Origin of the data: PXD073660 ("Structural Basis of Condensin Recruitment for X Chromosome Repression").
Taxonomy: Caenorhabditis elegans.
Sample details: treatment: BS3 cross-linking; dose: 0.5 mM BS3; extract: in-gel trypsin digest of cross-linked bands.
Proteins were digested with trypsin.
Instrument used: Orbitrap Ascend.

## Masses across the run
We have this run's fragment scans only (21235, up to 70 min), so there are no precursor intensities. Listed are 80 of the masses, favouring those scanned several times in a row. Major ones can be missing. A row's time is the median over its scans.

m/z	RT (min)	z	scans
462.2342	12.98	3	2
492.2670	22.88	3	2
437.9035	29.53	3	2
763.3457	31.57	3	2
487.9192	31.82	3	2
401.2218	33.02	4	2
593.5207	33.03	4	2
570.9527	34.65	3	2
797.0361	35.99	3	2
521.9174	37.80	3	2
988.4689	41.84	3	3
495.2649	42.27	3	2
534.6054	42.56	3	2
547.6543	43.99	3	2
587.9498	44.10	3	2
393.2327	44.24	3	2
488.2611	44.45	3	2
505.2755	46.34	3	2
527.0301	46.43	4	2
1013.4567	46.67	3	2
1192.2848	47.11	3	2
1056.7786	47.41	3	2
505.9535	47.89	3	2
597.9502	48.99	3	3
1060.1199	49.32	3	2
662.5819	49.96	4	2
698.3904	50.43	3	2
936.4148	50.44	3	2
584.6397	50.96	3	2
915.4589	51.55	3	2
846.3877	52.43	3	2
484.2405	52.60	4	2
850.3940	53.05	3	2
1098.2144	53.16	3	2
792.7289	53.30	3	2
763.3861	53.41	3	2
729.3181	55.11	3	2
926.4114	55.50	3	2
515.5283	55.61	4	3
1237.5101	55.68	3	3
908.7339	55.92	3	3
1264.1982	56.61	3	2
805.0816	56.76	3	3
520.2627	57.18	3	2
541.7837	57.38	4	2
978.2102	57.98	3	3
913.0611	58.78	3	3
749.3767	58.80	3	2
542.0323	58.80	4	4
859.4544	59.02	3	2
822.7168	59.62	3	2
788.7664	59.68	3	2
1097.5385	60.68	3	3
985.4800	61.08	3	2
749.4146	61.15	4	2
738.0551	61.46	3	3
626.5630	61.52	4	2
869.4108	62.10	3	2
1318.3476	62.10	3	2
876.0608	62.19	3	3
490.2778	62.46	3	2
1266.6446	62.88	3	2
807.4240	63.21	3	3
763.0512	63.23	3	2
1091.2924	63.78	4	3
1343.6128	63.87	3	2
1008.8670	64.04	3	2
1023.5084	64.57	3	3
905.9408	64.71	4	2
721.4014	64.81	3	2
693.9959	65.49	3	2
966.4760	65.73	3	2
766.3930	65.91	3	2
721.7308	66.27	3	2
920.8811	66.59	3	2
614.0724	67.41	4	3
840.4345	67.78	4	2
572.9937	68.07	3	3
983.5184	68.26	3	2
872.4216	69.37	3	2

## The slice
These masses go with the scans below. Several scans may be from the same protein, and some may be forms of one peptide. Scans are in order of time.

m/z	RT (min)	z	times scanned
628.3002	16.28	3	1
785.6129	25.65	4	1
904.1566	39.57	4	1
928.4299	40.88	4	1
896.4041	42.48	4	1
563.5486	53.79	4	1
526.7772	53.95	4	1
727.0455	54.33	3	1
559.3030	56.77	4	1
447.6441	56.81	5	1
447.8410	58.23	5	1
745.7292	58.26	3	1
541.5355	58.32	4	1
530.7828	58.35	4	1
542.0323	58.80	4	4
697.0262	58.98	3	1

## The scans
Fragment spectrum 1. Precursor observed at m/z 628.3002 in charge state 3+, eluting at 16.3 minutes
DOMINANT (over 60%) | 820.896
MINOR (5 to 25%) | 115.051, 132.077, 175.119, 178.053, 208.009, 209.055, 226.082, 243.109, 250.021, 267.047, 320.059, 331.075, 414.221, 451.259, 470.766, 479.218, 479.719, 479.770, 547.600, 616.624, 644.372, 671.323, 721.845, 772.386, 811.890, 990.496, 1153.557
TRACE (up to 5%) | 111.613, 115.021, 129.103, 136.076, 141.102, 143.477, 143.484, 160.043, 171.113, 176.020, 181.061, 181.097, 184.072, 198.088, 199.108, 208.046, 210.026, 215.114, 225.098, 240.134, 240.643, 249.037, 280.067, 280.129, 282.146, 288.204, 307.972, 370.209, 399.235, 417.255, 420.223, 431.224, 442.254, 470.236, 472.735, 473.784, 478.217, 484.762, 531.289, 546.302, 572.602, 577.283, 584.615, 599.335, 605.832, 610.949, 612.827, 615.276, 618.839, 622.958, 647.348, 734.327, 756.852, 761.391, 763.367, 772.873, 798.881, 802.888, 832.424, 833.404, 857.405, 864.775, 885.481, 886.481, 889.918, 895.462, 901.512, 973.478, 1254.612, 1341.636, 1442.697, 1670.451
Labelled peaks: y1-H2O at 129.103, Y immonium at 136.076, int(PT-CO) at 171.113, int(PT-H2O) at 181.097, int(PT) at 199.108, a2 at 215.114, b2-H2O at 225.098, b2-NH3 at 226.082, b2 at 243.109, y3 at 417.255, y4 at 546.302, y15+++ at 547.600, y10++ at 577.283, y5 at 647.348, y12++ at 671.323, y13++ at 721.845, y6 at 761.391, y14-H2O++ at 763.367, y15-H2O++ at 811.890, y15++ at 820.896, y7 at 832.424, y9-NH3 at 973.478, y9 at 990.496, y10 at 1153.557, y11 at 1254.612, y12 at 1341.636, y13 at 1442.697
Suggested sequence: NQPTTSTYGTANTENRK
P(correct): 0.99

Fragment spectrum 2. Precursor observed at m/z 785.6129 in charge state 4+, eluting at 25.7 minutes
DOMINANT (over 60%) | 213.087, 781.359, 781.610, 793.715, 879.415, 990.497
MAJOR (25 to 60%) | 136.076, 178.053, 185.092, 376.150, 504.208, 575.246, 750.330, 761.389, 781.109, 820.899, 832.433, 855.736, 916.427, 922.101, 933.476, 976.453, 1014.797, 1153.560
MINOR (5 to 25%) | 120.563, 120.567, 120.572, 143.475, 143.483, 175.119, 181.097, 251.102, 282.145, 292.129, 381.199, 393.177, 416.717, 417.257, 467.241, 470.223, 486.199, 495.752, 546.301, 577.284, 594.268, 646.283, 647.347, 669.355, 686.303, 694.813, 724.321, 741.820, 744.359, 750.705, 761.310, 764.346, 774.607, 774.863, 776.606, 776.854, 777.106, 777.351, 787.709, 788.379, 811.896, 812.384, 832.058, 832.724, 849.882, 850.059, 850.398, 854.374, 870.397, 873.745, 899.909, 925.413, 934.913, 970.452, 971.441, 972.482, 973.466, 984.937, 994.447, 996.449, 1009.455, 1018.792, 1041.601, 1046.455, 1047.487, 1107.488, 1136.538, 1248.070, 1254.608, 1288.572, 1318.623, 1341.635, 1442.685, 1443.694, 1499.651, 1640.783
Relative to scan 1, this peptide measures about 1256.54 Da heavier. The peaks in common include that scan's y7, y9, y10, y10++, y11, y12, y13 and y15++. Moved by the same mass: that scan's b2 to 1499.651 (b13 here).
Labelled peaks: Y immonium at 136.076, a2 at 185.092, b2 at 213.087, int(YQ) at 292.129, b3 at 376.150, y6++ at 381.199, int(YGTA) at 393.177, y7++ at 416.717, y3 at 417.257, y8++ at 467.241, b4-H2O at 486.199, y9++ at 495.752, b4 at 504.208, y4 at 546.301, b5 at 575.246, y10++ at 577.284, b6 at 646.283, y5 at 647.347, b12++ at 686.303, b13-NH3++ at 741.820, y6-NH3 at 744.359, b13++ at 750.330, y20+++ at 750.705, b7 at 761.310, y6 at 761.389, prec-H2O++++ at 781.109, prec-NH3++++ at 781.359, prec-NH3++++ 13C at 781.610, y21+++ at 793.715, y15-H2O++ at 811.896, y15-NH3++ at 812.384, y15++ at 820.899, y22+++ at 832.058, y7 at 832.433, y23+++ at 855.736, y24+++ at 879.415, b16++ at 899.909, y25+++ at 922.101, y8 at 933.476, b17-NH3++ at 934.913, y9-H2O at 972.482, y9-NH3 at 973.466, y26+++ at 976.453, b18-H2O++ at 984.937, y9 at 990.497, y27+++ at 1014.797, b9 at 1046.455, y19++ at 1047.487, y10-NH3 at 1136.538, y10 at 1153.560, y11 at 1254.608, b24-H2O++ at 1288.572, y24++ at 1318.623, y12 at 1341.635, y13 at 1442.685, y13 13C at 1443.694, b13 at 1499.651, y15 at 1640.783
Suggested sequence: PDYQAADERPNNQPTTSTYGTANTENRK
P(correct): 0.99

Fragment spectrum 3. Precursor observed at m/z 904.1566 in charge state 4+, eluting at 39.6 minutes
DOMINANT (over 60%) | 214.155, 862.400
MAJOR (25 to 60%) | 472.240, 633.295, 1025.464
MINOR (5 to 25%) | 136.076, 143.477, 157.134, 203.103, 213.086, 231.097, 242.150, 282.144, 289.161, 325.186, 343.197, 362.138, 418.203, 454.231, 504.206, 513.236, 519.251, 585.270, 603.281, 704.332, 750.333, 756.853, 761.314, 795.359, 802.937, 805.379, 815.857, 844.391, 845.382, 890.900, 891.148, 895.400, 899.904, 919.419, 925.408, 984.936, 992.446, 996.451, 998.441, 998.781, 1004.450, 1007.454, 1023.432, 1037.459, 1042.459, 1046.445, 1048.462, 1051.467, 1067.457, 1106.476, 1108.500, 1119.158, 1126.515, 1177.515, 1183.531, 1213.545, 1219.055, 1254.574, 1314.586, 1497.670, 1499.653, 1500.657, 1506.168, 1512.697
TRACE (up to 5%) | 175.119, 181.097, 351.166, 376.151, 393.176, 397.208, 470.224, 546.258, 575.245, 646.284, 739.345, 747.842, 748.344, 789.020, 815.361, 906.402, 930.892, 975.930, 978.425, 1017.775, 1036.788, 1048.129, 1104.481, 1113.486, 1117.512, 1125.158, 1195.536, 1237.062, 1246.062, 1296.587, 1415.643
Labelled peaks: Y immonium at 136.076, y1 at 175.119, int(TT) at 203.103, int(PD) at 213.086, a2 at 214.155, int(TE) at 231.097, b2 at 242.150, y2 at 289.161, b3-H2O at 325.186, b3 at 343.197, int(TEM) at 362.138, int(PDY) at 376.151, int(YGTA) at 393.176, y3 at 418.203, b4-H2O at 454.231, b4 at 472.240, int(PDYQ) at 504.206, y9++ at 513.236, y4 at 519.251, int(PDYQA) at 575.245, b5-H2O at 585.270, b5 at 603.281, y5 at 633.295, int(PDYQAA) at 646.284, y6 at 704.332, y14-H2O++ at 747.842, y14-H2O++ 13C at 748.344, y14++ at 756.853, y7 at 805.379, b7 at 815.361, b14-H2O++ at 815.857, y8-H2O at 844.391, y8-NH3 at 845.382, y8 at 862.400, prec-NH3++++ at 899.904, b8 at 978.425, y27+++ at 1004.450, y9-H2O at 1007.454, y9 at 1025.464, b18-H2O++ at 1042.459, y28+++ at 1048.129, y28+++ 13C at 1048.462, b18++ at 1051.467, b9 at 1106.476, y10-H2O at 1108.500, y20-NH3++ at 1117.512, y10 at 1126.515, b10 at 1177.515, y21++ at 1183.531, y11-H2O at 1195.536, y11 at 1213.545, y22++ at 1219.055, y23-NH3++ at 1246.062, y23++ at 1254.574, y12-H2O at 1296.587, y12 at 1314.586, y13 at 1415.643, y27-NH3++ at 1497.670, y27++ at 1506.168, y14 at 1512.697
Suggested sequence: [Carbamidomethyl]-ALTEMPDYQAADERPNNQPTTSTYGTANTENR
P(correct): 0.75
Could also be: something else [0.25]

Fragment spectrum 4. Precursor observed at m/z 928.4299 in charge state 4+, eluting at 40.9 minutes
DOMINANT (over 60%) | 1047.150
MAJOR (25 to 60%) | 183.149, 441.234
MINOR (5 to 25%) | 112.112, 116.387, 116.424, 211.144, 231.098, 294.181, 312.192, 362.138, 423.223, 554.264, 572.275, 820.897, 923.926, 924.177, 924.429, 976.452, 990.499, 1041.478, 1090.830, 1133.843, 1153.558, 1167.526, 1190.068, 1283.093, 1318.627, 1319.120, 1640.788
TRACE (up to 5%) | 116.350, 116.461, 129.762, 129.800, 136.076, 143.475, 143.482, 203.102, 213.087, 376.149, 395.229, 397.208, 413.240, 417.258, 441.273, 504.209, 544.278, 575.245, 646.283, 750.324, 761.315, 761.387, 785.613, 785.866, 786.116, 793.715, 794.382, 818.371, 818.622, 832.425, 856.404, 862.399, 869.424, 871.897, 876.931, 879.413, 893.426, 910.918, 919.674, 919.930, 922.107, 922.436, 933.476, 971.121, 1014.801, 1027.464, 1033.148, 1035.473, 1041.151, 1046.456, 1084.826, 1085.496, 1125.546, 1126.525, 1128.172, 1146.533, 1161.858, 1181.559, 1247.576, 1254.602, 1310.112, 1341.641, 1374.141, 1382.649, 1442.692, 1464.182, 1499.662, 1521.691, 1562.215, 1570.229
Against scan 2, this peptide measures about 571.27 Da heavier. The peaks in common include that scan's y15, y15++, y21+++, y24++, y24+++, y25+++, y26+++ and y27+++.
Labelled peaks: Y immonium at 136.076, a2 at 183.149, int(TT) at 203.102, b2 at 211.144, int(PD) at 213.087, int(TE) at 231.098, b3-H2O at 294.181, b3 at 312.192, int(TEM) at 362.138, int(PDY) at 376.149, a4 at 413.240, y3 at 417.258, b4-H2O at 423.223, b4 at 441.234, int(PDYQ) at 504.209, a5 at 544.278, b5-H2O at 554.264, b5 at 572.275, int(PDYQA) at 575.245, int(PDYQAA) at 646.283, y6 at 761.387, y21+++ at 793.715, y15++ at 820.897, y7 at 832.425, y24+++ at 879.413, y25+++ at 922.107, y25+++ 13C at 922.436, prec-H2O++++ at 923.926, prec-NH3++++ at 924.177, prec-NH3++++ 13C at 924.429, y8 at 933.476, y26+++ at 976.452, y9 at 990.499, y27+++ at 1014.801, y28+++ at 1047.150, y29+++ at 1090.830, y20++ at 1125.546, y30+++ at 1133.843, y10 at 1153.558, y31+++ at 1167.526, y21-NH3++ at 1181.559, y21++ at 1190.068, y22++ at 1247.576, y11 at 1254.602, y23++ at 1283.093, y24-NH3++ at 1310.112, y24++ at 1318.627, y24++ 13C at 1319.120, y12 at 1341.641, y25-NH3++ at 1374.141, y25++ at 1382.649, y13 at 1442.692, y26++ at 1464.182, y27++ at 1521.691, y28++ at 1570.229, y15 at 1640.788
Suggested sequence: [Delta:H(2)C(2)]-ALTEMPDYQAADERPNNQPTTSTYGTANTENRK
P(correct): 0.90

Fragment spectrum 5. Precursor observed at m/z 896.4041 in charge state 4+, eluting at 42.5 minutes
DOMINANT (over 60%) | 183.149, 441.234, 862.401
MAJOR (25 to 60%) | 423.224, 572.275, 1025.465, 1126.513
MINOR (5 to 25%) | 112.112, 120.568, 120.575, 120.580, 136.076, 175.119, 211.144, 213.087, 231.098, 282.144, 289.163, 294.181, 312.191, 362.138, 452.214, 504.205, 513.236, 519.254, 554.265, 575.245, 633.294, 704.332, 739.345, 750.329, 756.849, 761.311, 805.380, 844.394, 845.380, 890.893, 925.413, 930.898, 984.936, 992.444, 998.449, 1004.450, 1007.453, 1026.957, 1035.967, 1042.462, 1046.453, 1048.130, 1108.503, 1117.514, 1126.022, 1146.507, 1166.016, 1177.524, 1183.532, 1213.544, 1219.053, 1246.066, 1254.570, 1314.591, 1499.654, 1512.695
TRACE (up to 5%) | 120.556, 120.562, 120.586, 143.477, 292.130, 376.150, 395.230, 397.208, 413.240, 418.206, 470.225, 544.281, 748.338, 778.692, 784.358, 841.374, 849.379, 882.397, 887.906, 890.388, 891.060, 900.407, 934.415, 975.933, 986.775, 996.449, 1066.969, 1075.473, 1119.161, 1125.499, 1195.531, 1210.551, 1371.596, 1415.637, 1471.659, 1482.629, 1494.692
Compared with scan 4, the neutral mass is about 128.10 Da lighter. The peaks in common include that scan's b2, b3, b4 and b5. Moved by the same mass: scan 4's y3 to 289.163 (y2 here), y6 to 633.294 (y5 here), y7 to 704.332 (y6 here), y8 to 805.380 (y7 here), y9 to 862.401 (y8 here).
Labelled peaks: Y immonium at 136.076, y1 at 175.119, a2 at 183.149, b2 at 211.144, int(PD) at 213.087, int(TE) at 231.098, y2 at 289.163, int(YQ) at 292.130, b3-H2O at 294.181, b3 at 312.191, int(TEM) at 362.138, int(PDY) at 376.150, a4 at 413.240, y3 at 418.206, b4-H2O at 423.224, b4 at 441.234, int(PDYQ) at 504.205, y9++ at 513.236, y4 at 519.254, a5 at 544.281, b5-H2O at 554.265, b5 at 572.275, int(PDYQA) at 575.245, y5 at 633.294, y6 at 704.332, y14-NH3++ at 748.338, y14++ at 756.849, b7 at 784.358, y7 at 805.380, y8-H2O at 844.394, y8-NH3 at 845.380, b15-NH3++ at 849.379, y8 at 862.401, y27+++ at 1004.450, y9-H2O at 1007.453, y9 at 1025.465, b18-H2O++ at 1026.957, b18++ at 1035.967, y28+++ at 1048.130, b9 at 1075.473, y10-H2O at 1108.503, y20-NH3++ at 1117.514, y20++ at 1126.022, y10 at 1126.513, b10 at 1146.507, y21++ at 1183.532, y11-H2O at 1195.531, y11 at 1213.544, y22++ at 1219.053, y23-NH3++ at 1246.066, y23++ at 1254.570, y12 at 1314.591, y13 at 1415.637, y14-H2O at 1494.692, y14 at 1512.695
Suggested sequence: [Delta:H(2)C(2)]-ALTEMPDYQAADERPNNQPTTSTYGTANTENR
P(correct): 0.90

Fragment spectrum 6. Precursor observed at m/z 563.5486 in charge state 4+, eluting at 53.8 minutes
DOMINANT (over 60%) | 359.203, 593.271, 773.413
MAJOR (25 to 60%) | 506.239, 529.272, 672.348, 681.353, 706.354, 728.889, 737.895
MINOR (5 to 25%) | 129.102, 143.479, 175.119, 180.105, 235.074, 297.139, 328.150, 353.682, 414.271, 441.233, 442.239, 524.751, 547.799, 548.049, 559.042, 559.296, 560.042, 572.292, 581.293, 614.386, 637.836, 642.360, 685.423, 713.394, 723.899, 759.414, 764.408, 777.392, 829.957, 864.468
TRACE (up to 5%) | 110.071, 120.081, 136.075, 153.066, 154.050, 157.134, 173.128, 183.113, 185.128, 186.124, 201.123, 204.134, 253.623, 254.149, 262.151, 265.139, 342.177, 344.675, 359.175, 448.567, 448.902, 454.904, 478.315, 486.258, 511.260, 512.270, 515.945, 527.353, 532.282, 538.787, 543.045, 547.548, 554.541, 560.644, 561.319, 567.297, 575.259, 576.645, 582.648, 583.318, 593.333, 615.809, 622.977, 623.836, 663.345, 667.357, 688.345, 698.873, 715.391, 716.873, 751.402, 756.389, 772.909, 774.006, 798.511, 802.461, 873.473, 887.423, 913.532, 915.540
Labelled peaks: H immonium at 110.071, int(LA-CO) at 157.134, int(LS-CO) at 173.128, y1 at 175.119, y3++ at 180.105, int(LS-H2O) at 183.113, int(LA) at 185.128, int(LS) at 201.123, int(SM[Oxidation]) at 235.074, y4++ at 253.623, y2 at 262.151, y5-CH4SO++ at 265.139, y5++ at 297.139, y3-NH3 at 342.177, y6-H2O++ at 344.675, y6++ at 353.682, y3 at 359.203, y4-CH4SO at 442.239, b4 at 478.315, y4 at 506.239, b14+++ at 515.945, b9++ at 524.751, y5-CH4SO at 529.272, prec-CH4SO++++ at 547.548, prec-CH4SO++++ 13C at 547.799, prec-CH4SO++++ 13C2 at 548.049, prec-H2O++++ at 559.042, prec-NH3++++ at 559.296, b10-H2O++ at 572.292, y5-H2O at 575.259, b10++ at 581.293, b16+++ at 582.648, y5 at 593.271, b11++ at 637.836, y6-CH4SO at 642.360, b12-H2O++ at 672.348, b12++ at 681.353, y6-H2O at 688.345, y6 at 706.354, y7-CH4SO at 713.394, b13-H2O++ at 728.889, b13++ at 737.895, b14-H2O++ at 764.408, b14++ at 773.413, y7 at 777.392, b15++ at 829.957, b16-H2O++ at 864.468, b16++ at 873.473
Suggested sequence: KVHIN[Deamidated]GC[Carbamidomethyl]HTLLSLALSM[Oxidation]PSR
P(correct): 0.95

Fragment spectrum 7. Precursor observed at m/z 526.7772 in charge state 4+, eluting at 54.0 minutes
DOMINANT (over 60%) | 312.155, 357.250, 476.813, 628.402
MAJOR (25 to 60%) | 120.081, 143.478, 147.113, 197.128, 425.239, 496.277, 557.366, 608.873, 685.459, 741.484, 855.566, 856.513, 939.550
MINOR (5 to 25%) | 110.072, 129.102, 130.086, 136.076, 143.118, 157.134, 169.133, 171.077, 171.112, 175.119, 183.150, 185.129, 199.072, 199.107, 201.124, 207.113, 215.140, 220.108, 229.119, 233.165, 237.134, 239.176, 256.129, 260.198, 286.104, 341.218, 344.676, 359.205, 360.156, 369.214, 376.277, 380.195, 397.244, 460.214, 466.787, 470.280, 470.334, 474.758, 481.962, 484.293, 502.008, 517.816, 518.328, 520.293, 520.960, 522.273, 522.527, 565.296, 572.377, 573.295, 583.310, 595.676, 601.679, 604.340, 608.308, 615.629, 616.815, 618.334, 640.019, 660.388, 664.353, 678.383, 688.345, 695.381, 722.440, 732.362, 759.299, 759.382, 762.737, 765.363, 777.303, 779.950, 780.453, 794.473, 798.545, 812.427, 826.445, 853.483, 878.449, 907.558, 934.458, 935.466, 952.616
Labelled peaks: H immonium at 110.072, y1 at 175.119, b2 at 237.134, y6++ at 344.676, y3 at 359.205, y7++ at 380.195, b8++ at 460.214, y18++++ at 502.008, prec-H2O++++ at 522.273, prec-H2O++++ 13C at 522.527, b10++ at 573.295, b11++ at 616.815, b12-H2O++ at 664.353, y6 at 688.345, y7-CH4SO at 695.381, y7 at 759.382
Suggested sequence: VHINGC[Carbamidomethyl]HTLLSLALS[Dehydrated]M[Oxidation]PSR
P(correct): 0.40
Could also be: something else [0.60]

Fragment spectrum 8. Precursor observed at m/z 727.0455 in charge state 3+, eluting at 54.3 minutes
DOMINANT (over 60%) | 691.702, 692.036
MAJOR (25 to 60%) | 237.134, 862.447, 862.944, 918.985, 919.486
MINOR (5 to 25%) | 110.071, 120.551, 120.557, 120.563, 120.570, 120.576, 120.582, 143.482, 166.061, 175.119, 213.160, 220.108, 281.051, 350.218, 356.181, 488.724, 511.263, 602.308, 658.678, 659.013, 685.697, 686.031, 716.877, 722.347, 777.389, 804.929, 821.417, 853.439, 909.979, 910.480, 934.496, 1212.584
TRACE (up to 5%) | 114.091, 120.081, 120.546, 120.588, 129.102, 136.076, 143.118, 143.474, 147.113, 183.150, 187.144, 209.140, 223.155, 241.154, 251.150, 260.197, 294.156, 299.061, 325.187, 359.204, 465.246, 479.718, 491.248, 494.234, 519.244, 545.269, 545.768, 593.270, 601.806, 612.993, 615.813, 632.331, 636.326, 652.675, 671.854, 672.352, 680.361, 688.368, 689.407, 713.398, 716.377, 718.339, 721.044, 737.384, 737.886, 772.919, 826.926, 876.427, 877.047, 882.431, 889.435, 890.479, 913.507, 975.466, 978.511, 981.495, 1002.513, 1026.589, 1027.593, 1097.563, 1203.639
Labelled peaks: H immonium at 110.071, y1 at 175.119, a2 at 209.140, b2 at 237.134, b3 at 350.218, y3 at 359.204, b8-H2O++ at 479.718, b8++ at 488.724, b9++ at 545.269, b9++ 13C at 545.768, y5 at 593.270, b10++ at 601.806, b11-H2O++ at 636.326, y7-CH4SO at 713.398, prec-H2O+++ at 721.044, b13++ at 737.384, b13++ 13C at 737.886, y7 at 777.389, y14-NH3++ at 821.417, y8 at 890.479, y9-CH4SO at 913.507, y10-CH4SO at 1026.589, y10-CH4SO 13C at 1027.593
Suggested sequence: VHINGC[Carbamidomethyl]H[Carbamidomethyl]TLLSLALSM[Oxidation]PSR
P(correct): 0.35
Could also be: something else [0.65]

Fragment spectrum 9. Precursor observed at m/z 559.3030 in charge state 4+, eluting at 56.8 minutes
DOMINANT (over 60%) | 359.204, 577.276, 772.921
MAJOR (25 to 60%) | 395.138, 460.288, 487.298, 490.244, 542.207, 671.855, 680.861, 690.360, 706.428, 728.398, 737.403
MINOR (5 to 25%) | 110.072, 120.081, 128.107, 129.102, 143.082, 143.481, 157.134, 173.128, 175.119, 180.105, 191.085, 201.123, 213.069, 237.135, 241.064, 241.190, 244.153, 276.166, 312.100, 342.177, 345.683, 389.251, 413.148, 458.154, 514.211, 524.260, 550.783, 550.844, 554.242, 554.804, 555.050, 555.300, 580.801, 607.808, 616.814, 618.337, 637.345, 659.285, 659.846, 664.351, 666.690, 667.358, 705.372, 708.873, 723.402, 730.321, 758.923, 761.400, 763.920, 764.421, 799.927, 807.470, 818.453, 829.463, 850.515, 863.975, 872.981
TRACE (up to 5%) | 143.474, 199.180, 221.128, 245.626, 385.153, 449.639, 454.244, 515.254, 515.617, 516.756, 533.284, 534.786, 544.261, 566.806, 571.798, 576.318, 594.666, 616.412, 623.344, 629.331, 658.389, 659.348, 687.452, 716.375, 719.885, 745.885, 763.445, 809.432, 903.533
Compared with scan 6, this peptide measures about 16.98 Da lighter. Shared peaks include that scan's y1, y3 and y3++.
Labelled peaks: H immonium at 110.072, int(LS-CO) at 173.128, y1 at 175.119, y3++ at 180.105, int(LS) at 201.123, int(VH) at 237.135, y4++ at 245.626, y3-NH3 at 342.177, y6++ at 345.683, y3 at 359.204, b12+++ at 454.244, y4 at 490.244, b9-H2O++ at 515.254, b14+++ at 515.617, b9++ at 524.260, prec-H2O++++ at 554.804, prec-NH3++++ at 555.050, prec-NH3++++ 13C at 555.300, b10-H2O++ at 571.798, y5 at 577.276, b10++ at 580.801, b11++ at 637.345, b12-H2O++ at 671.855, b12++ at 680.861, y6 at 690.360, b13-H2O++ at 728.398, b13++ at 737.403, y7 at 761.400, b14-H2O++ at 763.920, b14-H2O++ 13C at 764.421, b14++ at 772.921, b15++ at 829.463, b16-H2O++ at 863.975, b16++ at 872.981
Suggested sequence: KVHINGC[Carbamidomethyl]HTLLSLALSMPSR
P(correct): 0.99

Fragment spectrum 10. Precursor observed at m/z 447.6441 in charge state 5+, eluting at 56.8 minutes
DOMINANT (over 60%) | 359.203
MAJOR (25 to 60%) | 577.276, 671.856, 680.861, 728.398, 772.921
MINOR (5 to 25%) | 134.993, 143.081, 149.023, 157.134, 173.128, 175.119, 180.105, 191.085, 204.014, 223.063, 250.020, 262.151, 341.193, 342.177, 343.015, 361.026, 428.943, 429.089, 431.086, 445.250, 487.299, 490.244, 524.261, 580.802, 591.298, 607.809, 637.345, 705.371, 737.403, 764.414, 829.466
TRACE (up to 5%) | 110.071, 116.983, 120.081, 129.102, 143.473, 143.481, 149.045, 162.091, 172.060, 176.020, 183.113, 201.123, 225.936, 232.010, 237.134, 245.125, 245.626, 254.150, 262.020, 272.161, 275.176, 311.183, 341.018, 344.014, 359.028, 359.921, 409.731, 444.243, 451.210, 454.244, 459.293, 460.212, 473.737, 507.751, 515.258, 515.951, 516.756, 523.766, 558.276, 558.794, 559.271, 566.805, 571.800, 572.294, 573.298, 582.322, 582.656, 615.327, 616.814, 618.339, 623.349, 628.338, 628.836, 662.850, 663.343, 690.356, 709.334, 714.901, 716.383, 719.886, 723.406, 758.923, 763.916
Same neutral mass as scan 9, in a different charge state and at about the same time. Recurring here: that scan's b15++, y1, y3, y3++, y4, y4++, y5 and y6.
Labelled peaks: H immonium at 110.071, int(LS-CO) at 173.128, y1 at 175.119, y3++ at 180.105, int(LS-H2O) at 183.113, int(LS) at 201.123, int(VH) at 237.134, y2-NH3 at 245.125, y4++ at 245.626, int(SLA-H2O) at 254.150, y2 at 262.151, int(SLA) at 272.161, y3-H2O at 341.193, y3-NH3 at 342.177, y3 at 359.203, prec-NH3^5 at 444.243, b12+++ at 454.244, b8++ at 473.737, y4 at 490.244, b9-H2O++ at 515.258, b9++ at 524.261, y5-H2O at 559.271, b10-H2O++ at 571.800, b10-NH3++ at 572.294, y5 at 577.276, b10++ at 580.802, b16+++ at 582.322, b16+++ 13C at 582.656, b11-H2O++ at 628.338, b11-NH3++ at 628.836, b11++ at 637.345, b12-H2O++ at 671.856, b12++ at 680.861, y6 at 690.356, b13-H2O++ at 728.398, b13++ at 737.403, b14-H2O++ at 763.916, b14-NH3++ at 764.414, b14++ at 772.921, b15++ at 829.466
Suggested sequence: KVHINGC[Carbamidomethyl]HTLLSLALSMPSR
P(correct): 0.99

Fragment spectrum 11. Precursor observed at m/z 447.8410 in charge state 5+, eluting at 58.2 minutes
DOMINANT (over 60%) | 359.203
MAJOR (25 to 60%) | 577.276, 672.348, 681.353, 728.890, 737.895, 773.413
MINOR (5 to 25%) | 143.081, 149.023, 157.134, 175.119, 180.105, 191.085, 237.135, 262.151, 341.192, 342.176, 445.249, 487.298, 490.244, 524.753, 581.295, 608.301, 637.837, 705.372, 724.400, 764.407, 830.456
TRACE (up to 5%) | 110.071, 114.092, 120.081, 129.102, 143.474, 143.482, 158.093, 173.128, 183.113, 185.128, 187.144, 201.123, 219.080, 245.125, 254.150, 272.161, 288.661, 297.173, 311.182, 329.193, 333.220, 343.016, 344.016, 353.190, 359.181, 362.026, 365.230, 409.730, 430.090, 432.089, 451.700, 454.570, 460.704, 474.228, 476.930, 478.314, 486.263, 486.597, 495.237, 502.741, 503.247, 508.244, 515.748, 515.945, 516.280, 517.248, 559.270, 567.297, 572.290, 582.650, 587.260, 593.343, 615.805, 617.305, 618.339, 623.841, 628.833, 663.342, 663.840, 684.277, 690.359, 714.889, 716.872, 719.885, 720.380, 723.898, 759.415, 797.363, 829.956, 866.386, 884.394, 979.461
Compared with scan 10, the neutral mass is about 0.98 Da heavier. The peaks in common include that scan's y1, y2, y3, y3++, y4, y5 and y6. Moved by the same mass, divided by the ion's charge: scan 10's b8++ to 474.228, b9++ to 524.753, b10++ to 581.295, b11++ to 637.837, b12++ to 681.353.
Labelled peaks: H immonium at 110.071, int(LA-CO) at 157.134, y1-NH3 at 158.093, int(LS-CO) at 173.128, y1 at 175.119, y3++ at 180.105, int(LS-H2O) at 183.113, int(LA) at 185.128, int(SM-CO) at 191.085, int(LS) at 201.123, int(SM) at 219.080, int(VH) at 237.135, y2-NH3 at 245.125, int(SLA-H2O) at 254.150, y2 at 262.151, int(SLA) at 272.161, b5-NH3++ at 288.661, b5++ at 297.173, y3-H2O at 341.192, y3-NH3 at 342.176, y3 at 359.203, b3 at 365.230, b12+++ at 454.570, b8++ at 474.228, b4 at 478.314, y4 at 490.244, b9-H2O++ at 515.748, b14+++ at 515.945, b14+++ 13C at 516.280, b9++ at 524.753, y5-H2O at 559.270, b10-H2O++ at 572.290, y5 at 577.276, b10++ at 581.295, b16+++ at 582.650, b5 at 593.343, b11-H2O++ at 628.833, b11++ at 637.837, y6-H2O at 672.348, b12++ at 681.353, y6 at 690.359, b13-H2O++ at 728.890, b13++ at 737.895, b14-H2O++ at 764.407, b14++ at 773.413, b15++ at 829.956, b15++ 13C at 830.456
Suggested sequence: KVHIN[Deamidated]GC[Carbamidomethyl]HTLLSLALSMPSR
P(correct): 0.99

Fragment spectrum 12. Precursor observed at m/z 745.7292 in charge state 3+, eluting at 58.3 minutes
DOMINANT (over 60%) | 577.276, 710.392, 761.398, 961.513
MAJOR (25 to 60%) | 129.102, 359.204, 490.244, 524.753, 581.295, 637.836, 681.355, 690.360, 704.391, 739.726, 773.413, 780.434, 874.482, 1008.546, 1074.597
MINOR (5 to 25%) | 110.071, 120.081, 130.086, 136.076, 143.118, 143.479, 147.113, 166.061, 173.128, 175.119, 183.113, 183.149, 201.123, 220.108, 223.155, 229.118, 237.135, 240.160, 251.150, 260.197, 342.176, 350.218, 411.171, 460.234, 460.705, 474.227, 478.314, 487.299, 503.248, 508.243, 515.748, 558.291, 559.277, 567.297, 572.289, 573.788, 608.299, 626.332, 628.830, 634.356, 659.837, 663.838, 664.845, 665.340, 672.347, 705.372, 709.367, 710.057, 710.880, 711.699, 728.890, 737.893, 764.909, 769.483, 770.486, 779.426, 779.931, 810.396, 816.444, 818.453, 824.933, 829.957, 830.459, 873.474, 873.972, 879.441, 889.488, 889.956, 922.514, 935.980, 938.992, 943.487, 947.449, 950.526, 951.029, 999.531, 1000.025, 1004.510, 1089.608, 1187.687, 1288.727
Same neutral mass as scan 11, in a different charge state and at about the same time. The peaks in common include that scan's b13++, b14++, b15++, y1, y3, y4, y5 and y6.
Labelled peaks: H immonium at 110.071, int(LS-CO) at 173.128, y1 at 175.119, int(LS-H2O) at 183.113, int(LS) at 201.123, int(HI-CO) at 223.155, int(IN[Deamidated]) at 229.118, int(VH) at 237.135, int(HI) at 251.150, y3-NH3 at 342.176, int(VHI) at 350.218, y3 at 359.204, b8++ at 474.227, b4 at 478.314, y4 at 490.244, b9-H2O++ at 515.748, b9++ at 524.753, b10-H2O++ at 572.289, y5 at 577.276, b10++ at 581.295, b11-H2O++ at 628.830, b11++ at 637.836, y6-H2O at 672.347, b12++ at 681.355, y6 at 690.360, y13-H2O++ at 704.391, b13-H2O++ at 728.890, b13++ at 737.893, prec-H2O+++ at 739.726, y7 at 761.398, b14++ at 773.413, b7 at 810.396, b15++ at 829.957, b15++ 13C at 830.459, b16++ at 873.474, b16++ 13C at 873.972, y8 at 874.482, y16++ at 879.441, y17++ at 935.980, b17++ at 938.992, b8 at 947.449, y9 at 961.513, y18++ at 1004.510, y10 at 1074.597, y11 at 1187.687, y12 at 1288.727
Suggested sequence: KVHIN[Deamidated]GC[Carbamidomethyl]HTLLSLALSMPSR
P(correct): 0.95

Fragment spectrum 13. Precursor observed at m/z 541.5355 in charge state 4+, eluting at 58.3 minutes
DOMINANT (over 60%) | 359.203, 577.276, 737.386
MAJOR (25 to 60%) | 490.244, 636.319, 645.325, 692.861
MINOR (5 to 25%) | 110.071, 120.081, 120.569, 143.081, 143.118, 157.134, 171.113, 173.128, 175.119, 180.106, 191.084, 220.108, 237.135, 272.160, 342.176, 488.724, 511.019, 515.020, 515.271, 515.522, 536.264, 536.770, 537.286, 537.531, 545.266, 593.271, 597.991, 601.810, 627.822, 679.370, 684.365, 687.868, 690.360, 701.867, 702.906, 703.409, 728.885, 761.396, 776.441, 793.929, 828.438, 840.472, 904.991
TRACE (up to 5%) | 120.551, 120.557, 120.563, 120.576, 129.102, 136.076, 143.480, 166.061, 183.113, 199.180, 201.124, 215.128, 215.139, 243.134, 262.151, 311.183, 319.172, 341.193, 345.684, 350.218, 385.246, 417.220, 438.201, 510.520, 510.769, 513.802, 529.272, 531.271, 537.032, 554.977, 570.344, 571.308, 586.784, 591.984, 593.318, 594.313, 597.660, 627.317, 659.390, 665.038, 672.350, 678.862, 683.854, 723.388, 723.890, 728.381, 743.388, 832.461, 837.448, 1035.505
Compared with scan 9, this peptide measures about 71.07 Da lighter. Shared peaks include that scan's y1, y3, y3++, y4, y5, y6, y6++ and y7. Shifted by that mass, divided by the ion's charge: scan 9's b9++ to 488.724 (b8++ here), b10++ to 545.266 (b9++ here), b11++ to 601.810 (b10++ here), b12++ to 645.325 (b11++ here), b13++ to 701.867 (b12++ here).
Labelled peaks: H immonium at 110.071, int(LS-CO) at 173.128, y1 at 175.119, y3++ at 180.106, int(LS-H2O) at 183.113, int(LS) at 201.124, int(TL) at 215.139, b2 at 237.135, y2 at 262.151, int(SLA) at 272.160, y3-H2O at 341.193, y3-NH3 at 342.176, y6++ at 345.684, b3 at 350.218, y3 at 359.203, int(LSLA) at 385.246, b7++ at 438.201, b8++ at 488.724, y4 at 490.244, b9-H2O++ at 536.264, b9-H2O++ 13C at 536.770, prec-H2O++++ at 537.032, prec-H2O++++ 13C at 537.286, b9++ at 545.266, y5 at 577.276, b10++ at 601.810, b11-H2O++ at 636.319, b11++ at 645.325, y6-H2O at 672.350, y6 at 690.360, b12-H2O++ at 692.861, b12++ at 701.867, b13-H2O++ at 728.381, b13++ at 737.386, y7-H2O at 743.388, y7 at 761.396, b14++ at 793.929, b15-H2O++ at 828.438, b15++ at 837.448
Suggested sequence: VHINGC[Carbamidomethyl]H[Carbamidomethyl]TLLSLALSMPSR
P(correct): 0.70
Could also be: something else [0.30]

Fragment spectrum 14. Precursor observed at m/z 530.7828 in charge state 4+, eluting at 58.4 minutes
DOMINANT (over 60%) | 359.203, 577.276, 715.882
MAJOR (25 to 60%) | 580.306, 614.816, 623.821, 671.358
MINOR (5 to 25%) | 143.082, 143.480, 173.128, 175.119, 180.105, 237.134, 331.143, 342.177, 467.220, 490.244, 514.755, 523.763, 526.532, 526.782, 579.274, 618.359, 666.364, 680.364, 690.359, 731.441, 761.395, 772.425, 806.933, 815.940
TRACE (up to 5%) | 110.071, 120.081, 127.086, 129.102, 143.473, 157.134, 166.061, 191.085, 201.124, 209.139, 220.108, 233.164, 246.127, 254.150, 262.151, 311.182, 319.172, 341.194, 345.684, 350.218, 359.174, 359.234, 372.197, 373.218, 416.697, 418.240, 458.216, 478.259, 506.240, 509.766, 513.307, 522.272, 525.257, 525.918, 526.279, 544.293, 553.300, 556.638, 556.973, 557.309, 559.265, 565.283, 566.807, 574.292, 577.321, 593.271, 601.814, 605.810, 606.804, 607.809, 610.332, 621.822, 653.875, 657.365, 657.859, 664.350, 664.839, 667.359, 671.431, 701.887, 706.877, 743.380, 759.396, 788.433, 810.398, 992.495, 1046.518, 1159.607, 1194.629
Against scan 9, the neutral mass is about 114.08 Da lighter. Recurring here: scan 9's y1, y3, y3++, y4, y5, y6, y6++ and y7. Moved by the same mass, divided by the ion's charge: that scan's b9++ to 467.220 (b8++ here), b10++ to 523.763 (b9++ here), b11++ to 580.306 (b10++ here), b12++ to 623.821 (b11++ here), b13++ to 680.364 (b12++ here).
Labelled peaks: H immonium at 110.071, int(LS-CO) at 173.128, y1 at 175.119, y3++ at 180.105, int(LS) at 201.124, a2 at 209.139, b2 at 237.134, y2 at 262.151, y3-H2O at 341.194, y3-NH3 at 342.177, y6++ at 345.684, b3 at 350.218, y3 at 359.203, y7-H2O++ at 372.197, b7++ at 416.697, b8-H2O++ at 458.216, b8++ at 467.220, y4 at 490.244, b9-H2O++ at 514.755, b9++ at 523.763, prec-H2O++++ at 526.279, b15+++ at 544.293, y5-H2O at 559.265, y5 at 577.276, b10++ at 580.306, b11-H2O++ at 614.816, b11++ at 623.821, b12-H2O++ at 671.358, b12++ at 680.364, y6 at 690.359, b13-H2O++ at 706.877, b13++ at 715.882, y7-H2O at 743.380, y7 at 761.395, b14++ at 772.425, b15-H2O++ at 806.933, b15++ at 815.940, b9 at 1046.518, b10 at 1159.607
Suggested sequence: VHINGC[Propionamide]HTLLSLALSMPSR
P(correct): 0.70
Could also be: something else [0.30]

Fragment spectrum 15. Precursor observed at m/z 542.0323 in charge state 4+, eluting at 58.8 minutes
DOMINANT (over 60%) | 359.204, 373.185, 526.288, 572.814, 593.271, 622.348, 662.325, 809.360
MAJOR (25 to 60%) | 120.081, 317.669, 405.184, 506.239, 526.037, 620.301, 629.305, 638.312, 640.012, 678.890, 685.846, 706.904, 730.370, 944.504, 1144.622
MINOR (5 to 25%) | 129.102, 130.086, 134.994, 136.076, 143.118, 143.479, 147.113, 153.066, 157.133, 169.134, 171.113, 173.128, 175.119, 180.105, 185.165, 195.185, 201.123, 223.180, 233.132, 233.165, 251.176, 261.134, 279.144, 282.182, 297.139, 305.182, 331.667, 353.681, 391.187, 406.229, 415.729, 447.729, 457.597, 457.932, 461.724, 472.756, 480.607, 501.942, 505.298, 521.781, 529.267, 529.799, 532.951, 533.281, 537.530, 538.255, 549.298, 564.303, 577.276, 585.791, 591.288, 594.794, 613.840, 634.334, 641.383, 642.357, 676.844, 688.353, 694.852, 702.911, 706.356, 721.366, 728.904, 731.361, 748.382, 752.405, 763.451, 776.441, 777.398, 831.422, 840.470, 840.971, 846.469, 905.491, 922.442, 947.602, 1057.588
Against scan 9, the neutral mass is about 69.08 Da lighter. Shared peaks include that scan's y1, y3 and y3++.
Labelled peaks: y1 at 175.119, y3++ at 180.105, y5++ at 297.139, y6++ at 353.681, y3 at 359.204, y4 at 506.239, prec-H2O++++ at 537.530, b9++ at 538.255, b10-H2O++ at 585.791, y5 at 593.271, b10++ at 594.794, b11-H2O++ at 629.305, b11++ at 638.312, y6-CH4SO at 642.357, b12-H2O++ at 685.846, b12++ at 694.852, y6 at 706.356, b13-H2O++ at 721.366, b13++ at 730.370, y7 at 777.398
Suggested sequence: [Carbamyl]-VHINGC[Carbamidomethyl]HTLLSLALSM[Oxidation]PSR
P(correct): 0.80
Could also be: something else [0.20]

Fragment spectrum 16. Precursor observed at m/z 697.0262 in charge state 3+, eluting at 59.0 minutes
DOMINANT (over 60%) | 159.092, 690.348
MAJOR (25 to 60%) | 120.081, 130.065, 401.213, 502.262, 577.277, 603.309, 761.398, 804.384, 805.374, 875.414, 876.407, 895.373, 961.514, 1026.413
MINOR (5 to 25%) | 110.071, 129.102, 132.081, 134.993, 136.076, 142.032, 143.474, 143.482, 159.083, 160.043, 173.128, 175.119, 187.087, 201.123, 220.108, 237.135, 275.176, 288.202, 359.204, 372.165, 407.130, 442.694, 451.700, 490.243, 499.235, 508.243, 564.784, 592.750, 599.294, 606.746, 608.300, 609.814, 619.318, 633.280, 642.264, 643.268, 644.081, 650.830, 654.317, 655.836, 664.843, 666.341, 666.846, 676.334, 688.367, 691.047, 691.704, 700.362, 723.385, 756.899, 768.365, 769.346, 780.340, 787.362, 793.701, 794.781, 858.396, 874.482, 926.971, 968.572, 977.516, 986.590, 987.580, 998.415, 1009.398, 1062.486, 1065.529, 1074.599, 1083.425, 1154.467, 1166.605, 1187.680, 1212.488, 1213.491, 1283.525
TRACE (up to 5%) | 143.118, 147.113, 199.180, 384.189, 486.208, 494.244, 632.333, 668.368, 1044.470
Against scan 9, the neutral mass is about 145.13 Da lighter. The peaks in common include that scan's y1, y3, y4, y5 and y7. Shifted by that mass, divided by the ion's charge: that scan's b9++ to 451.700 (b8++ here), b10++ to 508.243 (b9++ here), b11++ to 564.784 (b10++ here), b12++ to 608.300 (b11++ here), b13++ to 664.843 (b12++ here).
Labelled peaks: H immonium at 110.071, y1 at 175.119, b2 at 237.135, y3 at 359.204, b8-H2O++ at 442.694, b8++ at 451.700, y4 at 490.243, b9-H2O++ at 499.235, b9++ at 508.243, b10++ at 564.784, y5 at 577.277, b11-H2O++ at 599.294, b11++ at 608.300, b12-H2O++ at 655.836, b12++ at 664.843, b13++ at 700.362, b14++ at 756.899, y7 at 761.398, y8 at 874.482, y17++ at 926.971, y9 at 961.514, y10 at 1074.599, y11 at 1187.680
Suggested sequence: VHIN[Ammonia-loss]GC[Carbamidomethyl]HTLLSLALSMPSR
P(correct): 0.70
Could also be: something else [0.30]

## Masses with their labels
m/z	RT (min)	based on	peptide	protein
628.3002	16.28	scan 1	NQPTTSTYGTANTENRK	dpy-26
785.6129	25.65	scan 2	PDYQAADERPNNQPTTSTYGTANTENRK	dpy-26
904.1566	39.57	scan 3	[Carbamidomethyl]-ALTEMPDYQAADERPNNQPTTSTYGTANTENR (uncertain)	dpy-26, if the peptide is right
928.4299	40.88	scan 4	[Delta:H(2)C(2)]-ALTEMPDYQAADERPNNQPTTSTYGTANTENRK	dpy-26
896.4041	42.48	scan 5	[Delta:H(2)C(2)]-ALTEMPDYQAADERPNNQPTTSTYGTANTENR	dpy-26
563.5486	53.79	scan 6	KVHIN[Deamidated]GC[Carbamidomethyl]HTLLSLALSM[Oxidation]PSR	dpy-26
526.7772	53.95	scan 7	VHINGC[Carbamidomethyl]HTLLSLALS[Dehydrated]M[Oxidation]PSR (only a guess)	dpy-26, if the peptide is right
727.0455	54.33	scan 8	VHINGC[Carbamidomethyl]H[Carbamidomethyl]TLLSLALSM[Oxidation]PSR (only a guess)	dpy-26, if the peptide is right
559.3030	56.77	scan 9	KVHINGC[Carbamidomethyl]HTLLSLALSMPSR	dpy-26
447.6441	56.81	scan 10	KVHINGC[Carbamidomethyl]HTLLSLALSMPSR	dpy-26
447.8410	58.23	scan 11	KVHIN[Deamidated]GC[Carbamidomethyl]HTLLSLALSMPSR	dpy-26
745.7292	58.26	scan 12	KVHIN[Deamidated]GC[Carbamidomethyl]HTLLSLALSMPSR	dpy-26
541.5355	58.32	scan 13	VHINGC[Carbamidomethyl]H[Carbamidomethyl]TLLSLALSMPSR (uncertain)	dpy-26, if the peptide is right
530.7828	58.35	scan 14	VHINGC[Propionamide]HTLLSLALSMPSR (uncertain)	dpy-26, if the peptide is right
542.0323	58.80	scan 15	[Carbamyl]-VHINGC[Carbamidomethyl]HTLLSLALSM[Oxidation]PSR (uncertain)	dpy-26, if the peptide is right
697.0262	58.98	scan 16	VHIN[Ammonia-loss]GC[Carbamidomethyl]HTLLSLALSMPSR (uncertain)	dpy-26, if the peptide is right

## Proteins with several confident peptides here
- Scans 1, 2, 4, 5, 6, 9, 10, 11 and 12: 5 peptides of Condensin complex subunit dpy-26 (dpy-26, G5EGE9). These scans cover residues 1091-1142 of its 1263 residues. Scans 3, 7, 8, 13, 14, 15 and 16 may belong here too.